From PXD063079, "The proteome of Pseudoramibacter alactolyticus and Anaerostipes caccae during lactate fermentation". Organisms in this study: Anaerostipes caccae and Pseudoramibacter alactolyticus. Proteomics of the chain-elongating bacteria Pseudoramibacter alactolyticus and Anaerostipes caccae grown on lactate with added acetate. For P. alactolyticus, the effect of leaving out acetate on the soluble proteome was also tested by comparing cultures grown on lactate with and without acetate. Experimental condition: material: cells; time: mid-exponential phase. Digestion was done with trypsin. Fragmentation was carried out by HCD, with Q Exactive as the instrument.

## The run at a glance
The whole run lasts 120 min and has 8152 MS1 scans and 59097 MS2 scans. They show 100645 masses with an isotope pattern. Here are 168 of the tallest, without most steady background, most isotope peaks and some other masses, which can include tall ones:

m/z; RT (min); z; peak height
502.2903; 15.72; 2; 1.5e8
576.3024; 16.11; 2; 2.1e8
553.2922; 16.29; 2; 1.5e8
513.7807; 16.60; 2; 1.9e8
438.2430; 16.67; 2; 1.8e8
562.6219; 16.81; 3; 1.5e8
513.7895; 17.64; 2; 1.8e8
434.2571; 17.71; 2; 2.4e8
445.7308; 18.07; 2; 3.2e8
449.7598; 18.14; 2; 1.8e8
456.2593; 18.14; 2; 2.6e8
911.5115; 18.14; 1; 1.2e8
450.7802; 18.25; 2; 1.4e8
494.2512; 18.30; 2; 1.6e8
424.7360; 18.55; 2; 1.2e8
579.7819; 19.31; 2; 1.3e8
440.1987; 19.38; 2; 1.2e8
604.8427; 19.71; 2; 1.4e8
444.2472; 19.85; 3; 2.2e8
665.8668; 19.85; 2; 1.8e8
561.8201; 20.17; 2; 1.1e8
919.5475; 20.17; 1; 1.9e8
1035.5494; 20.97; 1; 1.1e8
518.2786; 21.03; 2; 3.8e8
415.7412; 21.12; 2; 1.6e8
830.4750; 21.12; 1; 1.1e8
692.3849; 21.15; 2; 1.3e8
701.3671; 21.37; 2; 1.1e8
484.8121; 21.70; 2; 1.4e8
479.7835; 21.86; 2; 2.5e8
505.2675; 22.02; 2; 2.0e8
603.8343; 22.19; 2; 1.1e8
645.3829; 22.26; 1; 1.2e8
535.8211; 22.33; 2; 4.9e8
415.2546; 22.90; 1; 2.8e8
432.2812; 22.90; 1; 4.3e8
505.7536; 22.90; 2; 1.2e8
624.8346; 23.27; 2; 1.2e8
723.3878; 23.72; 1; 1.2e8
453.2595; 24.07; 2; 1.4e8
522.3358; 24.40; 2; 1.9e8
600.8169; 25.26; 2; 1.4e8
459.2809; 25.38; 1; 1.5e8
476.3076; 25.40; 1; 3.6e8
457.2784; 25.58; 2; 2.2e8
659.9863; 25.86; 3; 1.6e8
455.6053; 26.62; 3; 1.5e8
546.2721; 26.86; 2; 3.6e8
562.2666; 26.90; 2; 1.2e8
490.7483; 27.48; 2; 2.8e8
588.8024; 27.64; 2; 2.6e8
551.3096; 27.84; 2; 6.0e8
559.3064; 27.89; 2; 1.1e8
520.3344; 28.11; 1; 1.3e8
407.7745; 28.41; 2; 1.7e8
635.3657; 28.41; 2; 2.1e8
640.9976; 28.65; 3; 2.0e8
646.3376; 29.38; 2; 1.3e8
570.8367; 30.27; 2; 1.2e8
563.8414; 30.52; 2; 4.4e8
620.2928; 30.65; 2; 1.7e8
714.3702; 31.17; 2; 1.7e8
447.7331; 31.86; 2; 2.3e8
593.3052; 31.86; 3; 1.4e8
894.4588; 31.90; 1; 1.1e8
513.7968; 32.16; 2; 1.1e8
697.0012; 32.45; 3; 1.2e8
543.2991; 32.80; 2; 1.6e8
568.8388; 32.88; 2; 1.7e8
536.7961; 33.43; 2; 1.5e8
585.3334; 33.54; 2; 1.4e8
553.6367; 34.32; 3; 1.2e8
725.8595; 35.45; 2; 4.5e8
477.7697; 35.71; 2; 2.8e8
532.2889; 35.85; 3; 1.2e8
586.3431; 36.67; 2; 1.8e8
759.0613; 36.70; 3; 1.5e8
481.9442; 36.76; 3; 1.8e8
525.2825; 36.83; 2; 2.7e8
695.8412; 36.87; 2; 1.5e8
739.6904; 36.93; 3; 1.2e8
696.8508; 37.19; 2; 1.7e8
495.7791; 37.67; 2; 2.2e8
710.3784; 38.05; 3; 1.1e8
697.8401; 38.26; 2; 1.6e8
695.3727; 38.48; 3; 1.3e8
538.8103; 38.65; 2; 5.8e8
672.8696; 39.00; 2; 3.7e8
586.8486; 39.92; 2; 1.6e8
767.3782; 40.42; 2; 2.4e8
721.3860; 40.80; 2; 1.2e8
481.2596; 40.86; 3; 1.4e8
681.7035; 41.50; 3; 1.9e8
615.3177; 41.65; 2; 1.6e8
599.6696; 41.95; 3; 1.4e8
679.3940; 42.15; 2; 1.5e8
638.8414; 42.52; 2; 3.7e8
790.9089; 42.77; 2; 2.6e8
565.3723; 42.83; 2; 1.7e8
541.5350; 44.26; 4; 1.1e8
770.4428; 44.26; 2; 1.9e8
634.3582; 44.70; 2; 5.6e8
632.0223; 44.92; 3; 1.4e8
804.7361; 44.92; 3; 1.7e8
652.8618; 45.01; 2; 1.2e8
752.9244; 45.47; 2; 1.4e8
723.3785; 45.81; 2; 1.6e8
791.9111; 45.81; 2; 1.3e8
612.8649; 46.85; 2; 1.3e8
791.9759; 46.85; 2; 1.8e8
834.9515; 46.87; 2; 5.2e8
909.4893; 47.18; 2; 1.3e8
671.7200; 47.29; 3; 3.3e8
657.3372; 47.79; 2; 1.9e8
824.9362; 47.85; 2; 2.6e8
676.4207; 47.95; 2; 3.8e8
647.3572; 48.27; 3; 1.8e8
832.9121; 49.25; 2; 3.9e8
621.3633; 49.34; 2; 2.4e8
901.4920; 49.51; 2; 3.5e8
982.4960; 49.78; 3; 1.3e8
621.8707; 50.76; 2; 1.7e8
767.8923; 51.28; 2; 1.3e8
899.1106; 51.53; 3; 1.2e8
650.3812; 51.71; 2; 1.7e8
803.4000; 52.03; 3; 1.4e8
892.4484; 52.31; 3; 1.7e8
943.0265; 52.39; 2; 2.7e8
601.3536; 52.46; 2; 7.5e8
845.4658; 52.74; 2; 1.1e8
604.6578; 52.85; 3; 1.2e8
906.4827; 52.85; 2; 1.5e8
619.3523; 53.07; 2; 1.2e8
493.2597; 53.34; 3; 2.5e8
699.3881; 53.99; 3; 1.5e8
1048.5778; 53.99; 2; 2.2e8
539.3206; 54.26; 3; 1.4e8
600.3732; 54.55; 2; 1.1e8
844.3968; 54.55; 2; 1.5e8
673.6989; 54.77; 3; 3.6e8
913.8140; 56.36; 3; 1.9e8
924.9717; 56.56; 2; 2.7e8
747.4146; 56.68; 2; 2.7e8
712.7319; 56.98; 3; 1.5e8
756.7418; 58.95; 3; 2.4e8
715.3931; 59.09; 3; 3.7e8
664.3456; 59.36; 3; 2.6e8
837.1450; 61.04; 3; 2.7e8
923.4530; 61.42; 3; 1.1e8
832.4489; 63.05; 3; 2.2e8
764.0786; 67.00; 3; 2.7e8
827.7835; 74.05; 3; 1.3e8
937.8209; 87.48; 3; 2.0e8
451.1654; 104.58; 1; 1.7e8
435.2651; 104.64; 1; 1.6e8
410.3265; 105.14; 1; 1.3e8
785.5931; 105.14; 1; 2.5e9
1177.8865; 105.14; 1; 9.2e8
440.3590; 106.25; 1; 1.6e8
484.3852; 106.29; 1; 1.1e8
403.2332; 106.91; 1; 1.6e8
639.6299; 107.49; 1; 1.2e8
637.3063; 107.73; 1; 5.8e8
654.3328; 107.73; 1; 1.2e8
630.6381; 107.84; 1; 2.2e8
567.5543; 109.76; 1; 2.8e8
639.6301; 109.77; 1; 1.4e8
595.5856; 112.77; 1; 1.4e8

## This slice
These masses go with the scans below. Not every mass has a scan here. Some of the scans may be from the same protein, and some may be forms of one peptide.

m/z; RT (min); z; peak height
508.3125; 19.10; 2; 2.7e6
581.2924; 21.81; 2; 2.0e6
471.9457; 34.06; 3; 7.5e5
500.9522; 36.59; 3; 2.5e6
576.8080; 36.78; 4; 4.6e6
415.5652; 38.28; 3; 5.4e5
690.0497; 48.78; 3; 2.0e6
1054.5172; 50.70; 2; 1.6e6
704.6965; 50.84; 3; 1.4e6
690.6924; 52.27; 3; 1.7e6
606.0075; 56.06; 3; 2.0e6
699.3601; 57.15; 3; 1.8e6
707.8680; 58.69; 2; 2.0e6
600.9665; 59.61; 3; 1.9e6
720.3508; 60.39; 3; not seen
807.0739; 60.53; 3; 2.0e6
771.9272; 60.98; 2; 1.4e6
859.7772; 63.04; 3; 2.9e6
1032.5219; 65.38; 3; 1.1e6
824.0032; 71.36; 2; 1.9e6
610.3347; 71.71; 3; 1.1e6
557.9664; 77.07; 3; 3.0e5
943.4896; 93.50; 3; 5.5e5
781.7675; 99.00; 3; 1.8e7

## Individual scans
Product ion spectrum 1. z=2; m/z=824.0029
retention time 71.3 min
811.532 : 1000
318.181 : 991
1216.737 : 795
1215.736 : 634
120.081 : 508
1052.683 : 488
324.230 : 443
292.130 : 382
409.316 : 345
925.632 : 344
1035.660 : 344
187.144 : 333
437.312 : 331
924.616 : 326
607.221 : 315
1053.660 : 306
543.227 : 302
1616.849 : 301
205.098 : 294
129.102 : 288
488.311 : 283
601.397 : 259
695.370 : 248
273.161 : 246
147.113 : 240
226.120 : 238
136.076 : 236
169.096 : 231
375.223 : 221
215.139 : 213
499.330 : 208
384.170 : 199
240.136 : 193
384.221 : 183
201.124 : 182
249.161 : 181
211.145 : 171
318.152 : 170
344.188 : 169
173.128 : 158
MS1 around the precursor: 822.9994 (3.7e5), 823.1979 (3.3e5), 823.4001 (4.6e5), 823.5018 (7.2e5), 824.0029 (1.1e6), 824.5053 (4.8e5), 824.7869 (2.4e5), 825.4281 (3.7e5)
Call: FGILYQLPILIVEK as its M+1 isotope
Estimated probability: 99%
Protein: Thermophilic metalloprotease (M29) (ANACAC_02771, B0MGQ2, Anaerostipes caccae)
Peak identities: 811.532 y7; 318.181 b3; 1216.737 y10 isotope; 1215.736 y10; 120.081 imm F; 1052.683 y9; 324.230 int(LPI); 292.130 int(YQ); 1035.660 y9-NH3; 437.312 int(LPIL); 924.616 y8; 205.098 b2; 129.102 y1-H2O; 488.311 y4; 601.397 y5; 147.113 y1; 136.076 imm Y; 375.223 y3; 211.145 int(LP)

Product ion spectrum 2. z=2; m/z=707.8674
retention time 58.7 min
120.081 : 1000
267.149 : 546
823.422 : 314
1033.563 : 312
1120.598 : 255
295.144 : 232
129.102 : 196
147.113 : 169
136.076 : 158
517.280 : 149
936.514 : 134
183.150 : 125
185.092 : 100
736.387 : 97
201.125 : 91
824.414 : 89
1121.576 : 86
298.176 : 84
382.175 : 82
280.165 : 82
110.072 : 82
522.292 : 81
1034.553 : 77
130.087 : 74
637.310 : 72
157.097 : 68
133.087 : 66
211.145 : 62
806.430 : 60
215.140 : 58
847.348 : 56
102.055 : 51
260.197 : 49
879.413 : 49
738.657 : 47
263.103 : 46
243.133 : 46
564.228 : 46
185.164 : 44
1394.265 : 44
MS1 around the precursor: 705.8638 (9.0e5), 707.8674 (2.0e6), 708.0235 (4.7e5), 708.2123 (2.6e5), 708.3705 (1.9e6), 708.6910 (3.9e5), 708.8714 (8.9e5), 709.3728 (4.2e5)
Call: FFSPLSVDDFIK
Estimated probability: 99%
Protein: Histidinol dehydrogenase (hisD, B0MDQ5, Anaerostipes caccae)
Peak identities: 120.081 imm F; 267.149 a2; 823.422 y7; 1033.563 y9; 1120.598 y10; 295.144 b2; 129.102 y1-H2O; 147.113 y1; 517.280 y9++; 936.514 y8; 183.150 int(PL-CO); 185.092 int(SP); 736.387 y6; 201.125 int(LS); 298.176 int(SPL); 382.175 b3; 280.165 int(SPL-H2O); 522.292 y4; 130.087 y1-NH3; 637.310 y5; 157.097 int(SP-CO); 211.145 int(PL); 260.197 y2; 263.103 int(DF)

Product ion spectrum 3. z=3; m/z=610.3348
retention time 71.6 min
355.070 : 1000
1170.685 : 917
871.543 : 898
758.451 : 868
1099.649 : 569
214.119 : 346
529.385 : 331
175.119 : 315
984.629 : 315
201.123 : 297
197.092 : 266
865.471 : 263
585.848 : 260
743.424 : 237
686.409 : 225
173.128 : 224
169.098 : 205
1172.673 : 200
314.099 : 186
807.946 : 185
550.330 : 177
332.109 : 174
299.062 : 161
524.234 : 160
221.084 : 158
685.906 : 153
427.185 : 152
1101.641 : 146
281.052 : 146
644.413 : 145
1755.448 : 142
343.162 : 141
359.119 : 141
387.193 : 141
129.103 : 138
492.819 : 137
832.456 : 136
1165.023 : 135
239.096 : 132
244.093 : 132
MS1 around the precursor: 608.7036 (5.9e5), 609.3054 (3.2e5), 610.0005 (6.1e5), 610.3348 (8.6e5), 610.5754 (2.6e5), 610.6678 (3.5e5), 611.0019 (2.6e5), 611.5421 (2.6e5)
Call: VNEDSIADILNDLLKR as its M+1 isotope
Estimated probability: 99%
Protein: Histidinol dehydrogenase (hisD, B0MDQ5, Anaerostipes caccae)
Peak identities: 1170.685 y10; 871.543 y7; 758.451 y6; 1099.649 y9; 214.119 b2; 529.385 y4; 175.119 y1; 984.629 y8; 201.123 int(SI); 197.092 b2-NH3; 585.848 y10++; 743.424 y13++; 686.409 y12++ isotope; 173.128 int(SI-CO); 314.099 int(EDS-H2O); 807.946 y14++; 550.330 y9++; 332.109 int(EDS); 685.906 y12++; 644.413 y5; 343.162 b3; 359.119 int(NED); 492.819 y8++; 244.093 int(NE)

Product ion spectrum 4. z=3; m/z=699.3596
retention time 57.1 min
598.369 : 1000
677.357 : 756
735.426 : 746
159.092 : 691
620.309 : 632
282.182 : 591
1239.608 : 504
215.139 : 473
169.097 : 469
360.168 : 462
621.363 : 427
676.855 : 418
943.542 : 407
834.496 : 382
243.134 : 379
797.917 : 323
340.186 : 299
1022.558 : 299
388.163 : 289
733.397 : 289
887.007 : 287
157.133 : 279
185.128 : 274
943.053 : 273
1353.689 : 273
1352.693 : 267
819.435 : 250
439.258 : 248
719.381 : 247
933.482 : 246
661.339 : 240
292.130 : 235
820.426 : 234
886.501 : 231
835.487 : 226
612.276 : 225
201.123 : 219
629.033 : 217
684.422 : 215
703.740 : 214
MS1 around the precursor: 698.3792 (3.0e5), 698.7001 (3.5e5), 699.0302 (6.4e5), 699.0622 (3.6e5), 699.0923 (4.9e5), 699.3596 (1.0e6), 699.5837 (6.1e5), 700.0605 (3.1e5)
Call: GSGWIEILGC[+57.0215]GMVHPNVLR as its M+1 isotope
Estimated probability: 99%
Protein: Phenylalanine--tRNA ligase alpha subunit (pheS, B0MJ28, Anaerostipes caccae)
Peak identities: 598.369 y5; 677.357 y12++ isotope; 735.426 y6; 159.092 imm W; 620.309 y11++; 1239.608 y11; 215.139 int(IE-CO); 360.168 a4; 676.855 y12++; 834.496 y7; 243.134 int(IE); 797.917 y14++; 1022.558 y9; 388.163 b4; 733.397 y13++; 1353.689 y12 isotope; 1352.693 y12; 612.276 b6-H2O

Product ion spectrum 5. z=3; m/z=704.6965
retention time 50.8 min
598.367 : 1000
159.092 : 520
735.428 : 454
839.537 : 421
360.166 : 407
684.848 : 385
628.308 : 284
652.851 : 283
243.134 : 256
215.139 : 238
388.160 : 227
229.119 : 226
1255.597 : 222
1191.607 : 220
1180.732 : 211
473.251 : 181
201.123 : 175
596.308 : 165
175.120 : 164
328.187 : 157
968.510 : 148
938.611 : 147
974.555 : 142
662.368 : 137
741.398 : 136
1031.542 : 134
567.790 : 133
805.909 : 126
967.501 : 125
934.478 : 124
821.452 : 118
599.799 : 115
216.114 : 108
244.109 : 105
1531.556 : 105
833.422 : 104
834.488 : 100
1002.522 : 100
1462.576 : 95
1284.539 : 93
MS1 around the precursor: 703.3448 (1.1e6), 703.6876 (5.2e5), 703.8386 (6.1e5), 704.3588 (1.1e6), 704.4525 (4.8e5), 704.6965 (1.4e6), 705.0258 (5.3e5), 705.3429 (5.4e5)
Call: GSGWIEILGC[+57.0215]GM[+15.9949]VHPNVLR as its M+1 isotope
Estimated probability: 90%
Protein: Phenylalanine--tRNA ligase alpha subunit (pheS, B0MJ28, Anaerostipes caccae)
Peak identities: 598.367 y5; 159.092 imm W; 735.428 y6; 360.166 a4; 684.848 y12++; 628.308 y11++; 652.851 y12-CH4SO++; 243.134 int(IE); 215.139 int(IE-CO); 388.160 b4; 1255.597 y11; 1191.607 y11-CH4SO; 596.308 y11-CH4SO++; 175.120 y1; 974.555 y9-CH4SO; 741.398 y13++; 805.909 y14++; 599.799 y10++; 216.114 int(GW-CO); 244.109 int(GW); 834.488 y7

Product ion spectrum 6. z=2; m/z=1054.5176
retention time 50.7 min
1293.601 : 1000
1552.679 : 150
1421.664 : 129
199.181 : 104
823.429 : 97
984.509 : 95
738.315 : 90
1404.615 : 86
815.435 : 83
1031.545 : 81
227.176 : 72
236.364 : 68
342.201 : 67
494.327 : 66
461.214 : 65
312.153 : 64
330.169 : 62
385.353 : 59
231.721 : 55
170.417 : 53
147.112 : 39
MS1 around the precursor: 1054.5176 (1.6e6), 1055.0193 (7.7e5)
Call: LILDTMQPEEDYAEAITR
Estimated probability: 90%
Protein: Uncharacterized protein (ANACAC_02915, B0MHF3, Anaerostipes caccae)
Peak identities: 1293.601 y11; 1552.679 y13; 1421.664 y12; 199.181 a2; 823.429 y7; 1404.615 y12-NH3; 815.435 b7; 227.176 b2; 342.201 int(ILD); 330.169 int(LDT)

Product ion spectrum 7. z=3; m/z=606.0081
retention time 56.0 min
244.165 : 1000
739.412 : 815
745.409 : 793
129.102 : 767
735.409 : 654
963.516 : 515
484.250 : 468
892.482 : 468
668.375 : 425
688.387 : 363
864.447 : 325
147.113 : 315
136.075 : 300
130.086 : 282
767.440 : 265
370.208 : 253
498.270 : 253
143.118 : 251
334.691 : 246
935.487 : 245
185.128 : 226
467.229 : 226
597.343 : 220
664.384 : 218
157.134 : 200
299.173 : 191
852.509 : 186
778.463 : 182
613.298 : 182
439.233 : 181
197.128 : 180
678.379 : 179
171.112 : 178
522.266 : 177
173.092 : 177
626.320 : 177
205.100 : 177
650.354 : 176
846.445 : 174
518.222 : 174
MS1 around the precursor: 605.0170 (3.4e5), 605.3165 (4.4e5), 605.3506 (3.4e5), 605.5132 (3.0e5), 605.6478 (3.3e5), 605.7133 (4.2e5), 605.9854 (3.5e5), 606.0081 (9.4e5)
Call: VGGAQAIAALAFGTETIPK as its M+1 isotope
Estimated probability: 99%
Protein: Histidinol dehydrogenase (hisD, B0MDQ5, Anaerostipes caccae)
Peak identities: 244.165 y2; 739.412 b9; 745.409 y7; 129.102 a2; 963.516 y9; 484.250 b6; 892.482 y8; 668.375 b8; 688.387 y6; 147.113 y1; 130.086 y1-NH3; 185.128 int(AI); 467.229 b6-NH3; 597.343 b7; 157.134 int(AI-CO); 205.100 int(FG); 650.354 b8-H2O

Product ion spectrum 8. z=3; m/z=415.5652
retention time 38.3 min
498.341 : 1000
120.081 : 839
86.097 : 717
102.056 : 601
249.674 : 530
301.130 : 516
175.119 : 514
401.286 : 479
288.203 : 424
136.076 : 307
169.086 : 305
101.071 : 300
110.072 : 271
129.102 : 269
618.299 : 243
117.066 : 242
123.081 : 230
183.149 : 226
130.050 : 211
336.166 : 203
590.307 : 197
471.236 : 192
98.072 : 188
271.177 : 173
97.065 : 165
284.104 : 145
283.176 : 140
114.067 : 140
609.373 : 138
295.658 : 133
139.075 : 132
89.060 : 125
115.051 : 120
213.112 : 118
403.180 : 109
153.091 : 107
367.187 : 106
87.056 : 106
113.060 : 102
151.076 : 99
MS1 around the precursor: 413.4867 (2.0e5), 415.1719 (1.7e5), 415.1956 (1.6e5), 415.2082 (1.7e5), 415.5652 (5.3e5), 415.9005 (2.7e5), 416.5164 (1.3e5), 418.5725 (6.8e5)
Call: YHLGFEPIIR
Estimated probability: 99%
Protein: Thermophilic metalloprotease (M29) (ANACAC_02771, B0MGQ2, Anaerostipes caccae)
Peak identities: 498.341 y4; 120.081 imm F; 86.097 imm L/I; 102.056 imm E; 249.674 y4++; 301.130 b2; 175.119 y1; 401.286 y3; 288.203 y2; 136.076 imm Y; 110.072 imm H; 618.299 b5; 590.307 a5; 471.236 b4; 271.177 y2-NH3; 609.373 y5-H2O

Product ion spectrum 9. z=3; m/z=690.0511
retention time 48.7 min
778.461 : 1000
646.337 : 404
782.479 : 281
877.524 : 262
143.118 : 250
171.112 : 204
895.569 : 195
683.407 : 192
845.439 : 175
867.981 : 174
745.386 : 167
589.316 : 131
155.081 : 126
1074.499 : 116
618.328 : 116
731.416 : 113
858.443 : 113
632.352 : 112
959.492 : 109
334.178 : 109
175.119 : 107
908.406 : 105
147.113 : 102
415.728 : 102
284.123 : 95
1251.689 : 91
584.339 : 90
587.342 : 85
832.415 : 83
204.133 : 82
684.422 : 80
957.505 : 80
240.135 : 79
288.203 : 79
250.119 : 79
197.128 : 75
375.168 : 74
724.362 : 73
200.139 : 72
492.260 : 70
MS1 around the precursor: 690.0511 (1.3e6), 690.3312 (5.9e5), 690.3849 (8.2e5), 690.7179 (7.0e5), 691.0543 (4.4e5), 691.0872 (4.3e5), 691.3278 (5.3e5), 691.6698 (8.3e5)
Call: AVYPSSVLM[+15.9949]NIVPAHVAGVK
Estimated probability: 90%
Protein: Histidinol dehydrogenase (hisD, B0MDQ5, Anaerostipes caccae)
Peak identities: 778.461 y8; 877.524 y9; 143.118 a2; 171.112 b2; 867.981 y17++; 334.178 b3; 147.113 y1; 1251.689 y12; 375.168 int(LM[+15.9949]N)

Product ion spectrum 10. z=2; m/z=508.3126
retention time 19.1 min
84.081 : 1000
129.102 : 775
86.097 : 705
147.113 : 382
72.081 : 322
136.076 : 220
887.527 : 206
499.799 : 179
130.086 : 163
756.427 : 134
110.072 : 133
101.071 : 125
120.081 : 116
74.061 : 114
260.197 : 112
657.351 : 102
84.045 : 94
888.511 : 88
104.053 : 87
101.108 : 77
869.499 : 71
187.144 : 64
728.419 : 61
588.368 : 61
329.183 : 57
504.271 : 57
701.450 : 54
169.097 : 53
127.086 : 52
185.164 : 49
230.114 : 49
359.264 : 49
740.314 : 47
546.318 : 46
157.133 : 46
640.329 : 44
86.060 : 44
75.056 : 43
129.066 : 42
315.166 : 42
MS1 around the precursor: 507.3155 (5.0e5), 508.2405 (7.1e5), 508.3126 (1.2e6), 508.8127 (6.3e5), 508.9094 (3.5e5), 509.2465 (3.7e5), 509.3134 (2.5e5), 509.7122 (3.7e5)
Call: KGELTQVLK
Estimated probability: 99%
Protein: Phenylalanine--tRNA ligase alpha subunit (pheS, B0MJ28, Anaerostipes caccae)
Peak identities: 84.081 imm K-NH3; 129.102 y1-H2O; 86.097 imm L/I; 147.113 y1; 72.081 imm V; 887.527 y8; 499.799 p-NH3++; 130.086 y1-NH3; 756.427 b7; 101.071 imm Q; 74.061 imm T; 260.197 y2; 657.351 b6; 84.045 imm E-H2O; 101.108 a1; 869.499 b8; 588.368 y5; 329.183 b6++; 701.450 y6; 169.097 b2-NH3; 230.114 int(TQ); 359.264 y3; 640.329 b6-NH3; 315.166 b3

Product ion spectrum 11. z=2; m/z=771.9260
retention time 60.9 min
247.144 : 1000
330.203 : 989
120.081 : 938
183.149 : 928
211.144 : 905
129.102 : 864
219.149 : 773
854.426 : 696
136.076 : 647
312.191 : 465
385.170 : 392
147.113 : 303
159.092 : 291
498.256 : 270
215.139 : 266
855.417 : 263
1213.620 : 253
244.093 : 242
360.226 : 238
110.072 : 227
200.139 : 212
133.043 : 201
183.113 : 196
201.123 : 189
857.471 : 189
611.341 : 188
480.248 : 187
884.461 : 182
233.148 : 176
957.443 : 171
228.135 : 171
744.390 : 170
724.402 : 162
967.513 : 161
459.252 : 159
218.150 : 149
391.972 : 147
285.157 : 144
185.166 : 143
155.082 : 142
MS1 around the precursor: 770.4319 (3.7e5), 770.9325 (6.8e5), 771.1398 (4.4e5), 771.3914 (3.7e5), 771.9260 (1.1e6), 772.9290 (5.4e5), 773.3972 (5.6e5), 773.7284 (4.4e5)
Call: FVLPGTEILNEPLT
Estimated probability: 99%
Protein: Thermophilic metalloprotease (M29) (ANACAC_02771, B0MGQ2, Anaerostipes caccae)
Peak identities: 247.144 b2; 330.203 y3; 120.081 imm F; 219.149 a2; 312.191 y3-H2O; 385.170 int(PGTE); 498.256 int(PGTEI); 215.139 y2-H2O; 360.226 b3; 857.471 b8; 611.341 int(PGTEIL); 233.148 y2; 744.390 b7; 459.252 y4

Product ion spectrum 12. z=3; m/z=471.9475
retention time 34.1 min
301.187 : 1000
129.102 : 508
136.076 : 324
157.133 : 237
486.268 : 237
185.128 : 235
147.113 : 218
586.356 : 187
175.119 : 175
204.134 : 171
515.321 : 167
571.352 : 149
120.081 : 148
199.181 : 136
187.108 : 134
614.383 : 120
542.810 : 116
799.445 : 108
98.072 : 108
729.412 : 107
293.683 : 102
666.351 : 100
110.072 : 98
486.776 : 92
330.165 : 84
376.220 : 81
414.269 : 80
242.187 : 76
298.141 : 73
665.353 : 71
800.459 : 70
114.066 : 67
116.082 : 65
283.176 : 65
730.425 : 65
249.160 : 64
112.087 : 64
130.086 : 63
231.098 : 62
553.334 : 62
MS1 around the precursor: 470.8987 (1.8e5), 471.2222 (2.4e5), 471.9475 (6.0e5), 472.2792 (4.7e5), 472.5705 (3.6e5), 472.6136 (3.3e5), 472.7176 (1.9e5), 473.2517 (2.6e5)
Call: LKTEVIDVTLPGK as its M+1 isotope
Estimated probability: 90%
Protein: Phenylalanine--tRNA ligase alpha subunit (pheS, B0MJ28, Anaerostipes caccae)
Peak identities: 301.187 y3; 129.102 y1-H2O; 147.113 y1; 204.134 y2; 515.321 y5; 571.352 b5; 187.108 y2-NH3; 614.383 y6; 799.445 b7; 729.412 y7; 330.165 int(TEV); 414.269 y4; 242.187 b2; 283.176 y3-H2O; 249.160 y5-H2O++; 130.086 y1-NH3; 231.098 int(TE); 553.334 b5-H2O

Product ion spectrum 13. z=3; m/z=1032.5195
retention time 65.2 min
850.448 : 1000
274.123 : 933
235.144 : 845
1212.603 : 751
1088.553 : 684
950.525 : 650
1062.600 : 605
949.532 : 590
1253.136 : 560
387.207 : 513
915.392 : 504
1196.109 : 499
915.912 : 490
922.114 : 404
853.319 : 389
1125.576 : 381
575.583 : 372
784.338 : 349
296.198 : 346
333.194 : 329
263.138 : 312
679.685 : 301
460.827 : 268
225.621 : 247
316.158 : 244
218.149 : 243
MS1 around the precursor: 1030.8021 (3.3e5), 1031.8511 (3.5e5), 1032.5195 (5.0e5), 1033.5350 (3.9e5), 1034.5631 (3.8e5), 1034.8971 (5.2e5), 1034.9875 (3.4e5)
Call: YVAADLLSQAEHDEM[+15.9949]ASAILVTTSETLAK as its M+2 isotope
Estimated probability: 55%
Could also be: YVAADLLSQAEH[+15.9949]DEMASAILVTTSETLAK as its M+2 isotope - 5%
Localization is not certain.
Protein: Histidinol dehydrogenase (hisD, B0MDQ5, Anaerostipes caccae), if the peptide is right
Peak identities (first sequence): 850.448 y8; 235.144 a2; 1062.600 y10; 915.392 b17-H2O++; 263.138 b2; 218.149 y2

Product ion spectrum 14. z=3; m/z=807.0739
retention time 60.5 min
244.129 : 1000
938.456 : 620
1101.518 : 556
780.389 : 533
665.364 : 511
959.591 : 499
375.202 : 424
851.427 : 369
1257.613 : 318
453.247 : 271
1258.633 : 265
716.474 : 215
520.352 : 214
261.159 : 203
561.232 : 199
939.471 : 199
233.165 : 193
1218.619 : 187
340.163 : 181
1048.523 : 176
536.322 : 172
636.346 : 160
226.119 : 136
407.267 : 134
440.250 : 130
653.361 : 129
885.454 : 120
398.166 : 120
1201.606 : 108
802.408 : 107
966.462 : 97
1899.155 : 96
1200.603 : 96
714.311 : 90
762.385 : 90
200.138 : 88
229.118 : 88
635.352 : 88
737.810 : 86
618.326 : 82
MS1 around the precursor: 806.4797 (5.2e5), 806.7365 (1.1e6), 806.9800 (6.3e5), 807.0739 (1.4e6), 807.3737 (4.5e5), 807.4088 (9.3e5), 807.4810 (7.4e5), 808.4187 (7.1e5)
Call: none found

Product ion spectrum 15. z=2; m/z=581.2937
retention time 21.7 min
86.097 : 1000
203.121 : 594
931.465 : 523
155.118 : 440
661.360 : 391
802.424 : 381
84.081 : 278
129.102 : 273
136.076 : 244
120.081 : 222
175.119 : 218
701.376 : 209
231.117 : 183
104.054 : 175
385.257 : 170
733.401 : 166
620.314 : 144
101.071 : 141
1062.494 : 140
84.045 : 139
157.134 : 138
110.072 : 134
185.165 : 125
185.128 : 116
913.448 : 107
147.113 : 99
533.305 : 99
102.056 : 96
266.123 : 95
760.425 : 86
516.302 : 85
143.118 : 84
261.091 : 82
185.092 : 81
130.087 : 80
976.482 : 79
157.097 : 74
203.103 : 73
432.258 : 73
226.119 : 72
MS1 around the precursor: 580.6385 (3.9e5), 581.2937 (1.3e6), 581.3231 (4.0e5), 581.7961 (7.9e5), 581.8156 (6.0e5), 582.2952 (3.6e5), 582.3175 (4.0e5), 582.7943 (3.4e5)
Call: VMETGQMPIR
Estimated probability: 99%
Protein: Phenylalanine--tRNA ligase alpha subunit (pheS, B0MJ28, Anaerostipes caccae)
Peak identities: 86.097 imm L/I; 203.121 a2; 931.465 y8; 802.424 y7; 175.119 y1; 701.376 y6; 231.117 b2; 104.054 imm M; 385.257 y3; 101.071 imm Q; 1062.494 y9; 84.045 imm E-H2O; 913.448 y8-H2O; 102.056 imm E; 516.302 y4; 261.091 int(ME)

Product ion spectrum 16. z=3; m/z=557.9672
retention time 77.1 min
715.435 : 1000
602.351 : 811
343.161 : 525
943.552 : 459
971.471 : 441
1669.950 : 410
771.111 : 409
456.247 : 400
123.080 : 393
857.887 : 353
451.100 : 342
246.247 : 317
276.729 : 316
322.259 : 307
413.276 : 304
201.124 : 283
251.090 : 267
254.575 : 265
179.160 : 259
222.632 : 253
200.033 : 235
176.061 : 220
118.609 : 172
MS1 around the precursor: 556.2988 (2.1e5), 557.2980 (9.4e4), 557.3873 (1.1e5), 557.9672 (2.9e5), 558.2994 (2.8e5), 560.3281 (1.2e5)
Call: VNEDSIADILNDLLK
Estimated probability: 90%
Protein: Histidinol dehydrogenase (hisD, B0MDQ5, Anaerostipes caccae)
Peak identities: 715.435 y6; 602.351 y5; 343.161 b3; 943.552 y8; 456.247 int(DILN)

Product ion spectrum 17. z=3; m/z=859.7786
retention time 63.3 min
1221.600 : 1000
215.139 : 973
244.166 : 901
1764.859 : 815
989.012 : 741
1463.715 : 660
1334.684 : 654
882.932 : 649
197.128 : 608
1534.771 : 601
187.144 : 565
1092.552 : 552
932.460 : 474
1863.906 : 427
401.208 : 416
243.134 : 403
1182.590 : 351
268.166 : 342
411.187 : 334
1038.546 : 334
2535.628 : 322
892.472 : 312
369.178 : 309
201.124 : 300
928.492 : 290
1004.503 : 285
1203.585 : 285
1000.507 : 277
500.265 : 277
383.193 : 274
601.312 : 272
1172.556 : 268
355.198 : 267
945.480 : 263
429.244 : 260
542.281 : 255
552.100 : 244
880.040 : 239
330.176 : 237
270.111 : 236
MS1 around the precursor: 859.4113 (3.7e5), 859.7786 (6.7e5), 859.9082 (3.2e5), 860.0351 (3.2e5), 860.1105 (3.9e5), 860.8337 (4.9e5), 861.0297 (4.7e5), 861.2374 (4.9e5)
Call: LTADTVLVTEAEIEEAYEKVEPK
Estimated probability: 99%
Protein: Histidinol dehydrogenase (hisD, B0MDQ5, Anaerostipes caccae)
Peak identities: 1221.600 y10; 215.139 b2; 244.166 y2; 1764.859 y15; 989.012 y17++; 1463.715 y12; 1334.684 y11; 882.932 y15++; 197.128 b2-H2O; 1534.771 y13; 187.144 a2; 1092.552 y9; 932.460 y16++; 1863.906 y16; 401.208 b4; 243.134 int(EI); 268.166 b3-H2O; 1038.546 y18++; 892.472 y7; 201.124 int(TV); 1203.585 y10-H2O; 383.193 b4-H2O; 601.312 b6; 355.198 y3-H2O

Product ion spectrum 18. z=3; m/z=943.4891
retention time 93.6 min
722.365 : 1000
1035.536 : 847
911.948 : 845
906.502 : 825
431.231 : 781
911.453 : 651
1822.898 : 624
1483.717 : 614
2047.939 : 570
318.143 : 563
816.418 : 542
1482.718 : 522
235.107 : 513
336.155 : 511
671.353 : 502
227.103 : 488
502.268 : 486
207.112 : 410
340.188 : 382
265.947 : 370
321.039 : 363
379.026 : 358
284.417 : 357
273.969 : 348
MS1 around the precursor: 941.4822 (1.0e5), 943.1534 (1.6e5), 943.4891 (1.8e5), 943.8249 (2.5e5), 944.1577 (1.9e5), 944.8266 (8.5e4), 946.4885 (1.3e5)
Call: SFTIIAYPIPEIGENFEAIFEEVAK as its M+1 isotope
Estimated probability: 90%
Protein: Thermophilic metalloprotease (M29) (ANACAC_02771, B0MGQ2, Anaerostipes caccae)
Peak identities: 722.365 y6; 1035.536 y9; 911.948 y16++ isotope; 906.502 y8; 431.231 b4-H2O; 911.453 y16++; 1483.717 y13 isotope; 318.143 b3-H2O; 1482.718 y13; 235.107 b2; 336.155 b3; 227.103 int(PE); 207.112 a2; 340.188 int(IPE)

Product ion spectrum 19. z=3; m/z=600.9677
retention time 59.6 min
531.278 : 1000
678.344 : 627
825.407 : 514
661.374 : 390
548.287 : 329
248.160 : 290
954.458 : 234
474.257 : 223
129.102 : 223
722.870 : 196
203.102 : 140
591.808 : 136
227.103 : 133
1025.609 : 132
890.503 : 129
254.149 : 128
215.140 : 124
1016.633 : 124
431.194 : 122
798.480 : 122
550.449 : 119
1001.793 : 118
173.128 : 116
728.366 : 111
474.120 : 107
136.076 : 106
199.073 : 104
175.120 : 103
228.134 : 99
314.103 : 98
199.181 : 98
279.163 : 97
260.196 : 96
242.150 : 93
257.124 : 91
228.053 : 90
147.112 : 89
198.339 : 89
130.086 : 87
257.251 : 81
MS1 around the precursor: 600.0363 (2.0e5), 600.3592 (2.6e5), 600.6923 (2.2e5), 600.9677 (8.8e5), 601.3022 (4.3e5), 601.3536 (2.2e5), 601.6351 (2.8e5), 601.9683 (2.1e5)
Call: GTLQQFATEFFGPETK
Estimated probability: 90%
Protein: Phenylalanine--tRNA ligase alpha subunit (pheS, B0MJ28, Anaerostipes caccae)
Peak identities: 531.278 y5; 678.344 y6; 825.407 y7; 248.160 y2; 954.458 y8; 474.257 y4; 129.102 y1-H2O; 227.103 int(PE); 254.149 b3-H2O; 215.140 int(TL); 431.194 int(FGPE); 728.366 b7-H2O; 242.150 int(LQ); 257.124 int(QQ); 147.112 y1; 130.086 y1-NH3

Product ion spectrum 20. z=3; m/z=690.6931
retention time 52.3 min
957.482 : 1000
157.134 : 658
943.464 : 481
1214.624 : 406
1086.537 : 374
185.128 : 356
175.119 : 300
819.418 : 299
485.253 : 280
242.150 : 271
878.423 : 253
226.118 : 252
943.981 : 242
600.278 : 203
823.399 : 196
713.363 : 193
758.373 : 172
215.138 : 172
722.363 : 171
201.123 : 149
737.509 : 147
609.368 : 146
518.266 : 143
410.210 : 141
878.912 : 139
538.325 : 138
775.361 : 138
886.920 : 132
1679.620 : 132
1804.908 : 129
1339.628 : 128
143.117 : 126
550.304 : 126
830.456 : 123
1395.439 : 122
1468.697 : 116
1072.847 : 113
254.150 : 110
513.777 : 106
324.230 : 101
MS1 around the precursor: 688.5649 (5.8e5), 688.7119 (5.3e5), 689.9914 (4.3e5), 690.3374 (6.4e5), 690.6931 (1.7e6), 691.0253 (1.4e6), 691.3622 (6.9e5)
Call: AILQEDSVKEPFLDYFR
Estimated probability: 99%
Protein: Thermophilic metalloprotease (M29) (ANACAC_02771, B0MGQ2, Anaerostipes caccae)
Peak identities: 957.482 y7; 157.134 a2; 943.464 y15++; 1214.624 y9; 1086.537 y8; 185.128 b2; 175.119 y1; 485.253 y3; 242.150 int(LQ); 878.423 y14-NH3++; 600.278 y4; 713.363 y5; 758.373 y12++; 886.920 y14++

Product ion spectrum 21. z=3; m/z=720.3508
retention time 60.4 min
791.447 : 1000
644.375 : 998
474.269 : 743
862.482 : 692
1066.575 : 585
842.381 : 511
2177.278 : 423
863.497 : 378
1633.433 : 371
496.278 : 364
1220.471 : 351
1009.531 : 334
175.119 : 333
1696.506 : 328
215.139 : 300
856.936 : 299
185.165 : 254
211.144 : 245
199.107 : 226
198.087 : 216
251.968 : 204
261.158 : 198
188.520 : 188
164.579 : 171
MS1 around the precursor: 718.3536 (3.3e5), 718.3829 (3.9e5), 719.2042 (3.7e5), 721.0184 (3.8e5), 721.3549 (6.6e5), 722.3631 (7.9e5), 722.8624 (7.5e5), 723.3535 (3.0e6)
Call: AC[+57.0215]GIDPEVYSGFAFGIGLER as its M+1 isotope
Estimated probability: 90%
Protein: Phenylalanine--tRNA ligase alpha subunit (pheS, B0MJ28, Anaerostipes caccae)
Peak identities: 791.447 y7; 644.375 y6; 474.269 y4; 862.482 y8; 1066.575 y10; 842.381 b8; 496.278 y9-H2O++; 175.119 y1

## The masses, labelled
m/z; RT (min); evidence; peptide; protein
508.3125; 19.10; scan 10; KGELTQVLK; pheS
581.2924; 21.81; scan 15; VMETGQMPIR; pheS
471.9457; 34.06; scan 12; LKTEVIDVTLPGK as its M+1 isotope; pheS
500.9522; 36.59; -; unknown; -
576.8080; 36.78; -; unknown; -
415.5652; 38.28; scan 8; YHLGFEPIIR; Thermophilic metalloprotease (M29) (B0MGQ2)
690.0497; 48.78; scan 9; AVYPSSVLM[+15.9949]NIVPAHVAGVK; hisD
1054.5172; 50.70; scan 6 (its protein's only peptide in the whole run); LILDTMQPEEDYAEAITR; Uncharacterized protein (B0MHF3) (rests on one peptide)
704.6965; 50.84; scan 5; GSGWIEILGC[+57.0215]GM[+15.9949]VHPNVLR as its M+1 isotope; pheS
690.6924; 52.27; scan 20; AILQEDSVKEPFLDYFR; Thermophilic metalloprotease (M29) (B0MGQ2)
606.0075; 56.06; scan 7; VGGAQAIAALAFGTETIPK as its M+1 isotope; hisD
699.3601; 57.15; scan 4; GSGWIEILGC[+57.0215]GMVHPNVLR as its M+1 isotope; pheS
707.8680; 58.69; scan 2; FFSPLSVDDFIK; hisD
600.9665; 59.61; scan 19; GTLQQFATEFFGPETK; pheS
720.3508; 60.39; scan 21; AC[+57.0215]GIDPEVYSGFAFGIGLER as its M+1 isotope; pheS
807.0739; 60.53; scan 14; unknown; -
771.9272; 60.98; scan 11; FVLPGTEILNEPLT; Thermophilic metalloprotease (M29) (B0MGQ2)
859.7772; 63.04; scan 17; LTADTVLVTEAEIEEAYEKVEPK; hisD
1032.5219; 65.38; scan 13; YVAADLLSQAEHDEM[+15.9949]ASAILVTTSETLAK as its M+2 isotope (uncertain); hisD, if the peptide is right
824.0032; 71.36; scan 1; FGILYQLPILIVEK as its M+1 isotope; Thermophilic metalloprotease (M29) (B0MGQ2)
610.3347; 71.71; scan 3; VNEDSIADILNDLLKR as its M+1 isotope; hisD
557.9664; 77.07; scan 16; VNEDSIADILNDLLK; hisD
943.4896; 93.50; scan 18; SFTIIAYPIPEIGENFEAIFEEVAK as its M+1 isotope; Thermophilic metalloprotease (M29) (B0MGQ2)
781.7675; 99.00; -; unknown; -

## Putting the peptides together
- Scans 1, 8, 11, 18 and 20: 5 peptides of Thermophilic metalloprotease (M29) (ANACAC_02771, B0MGQ2, Anaerostipes caccae). These scans cover residues 13-29, 240-249, 382-406, 560-573 and 649-662 of its 662 residues.
- Scans 2, 3, 7, 9, 16 and 17: 6 peptides of Histidinol dehydrogenase (hisD, B0MDQ5, Anaerostipes caccae). These scans cover residues 6-21, 60-82, 135-154, 187-205 and 378-389 of its 431 residues. Scan 13 may belong here too.
- Scans 4, 5, 10, 12, 15, 19 and 21: 6 peptides of Phenylalanine--tRNA ligase alpha subunit (pheS, B0MJ28, Anaerostipes caccae). These scans cover residues 65-73, 117-129, 207-216, 256-271 and 305-343 of its 368 residues.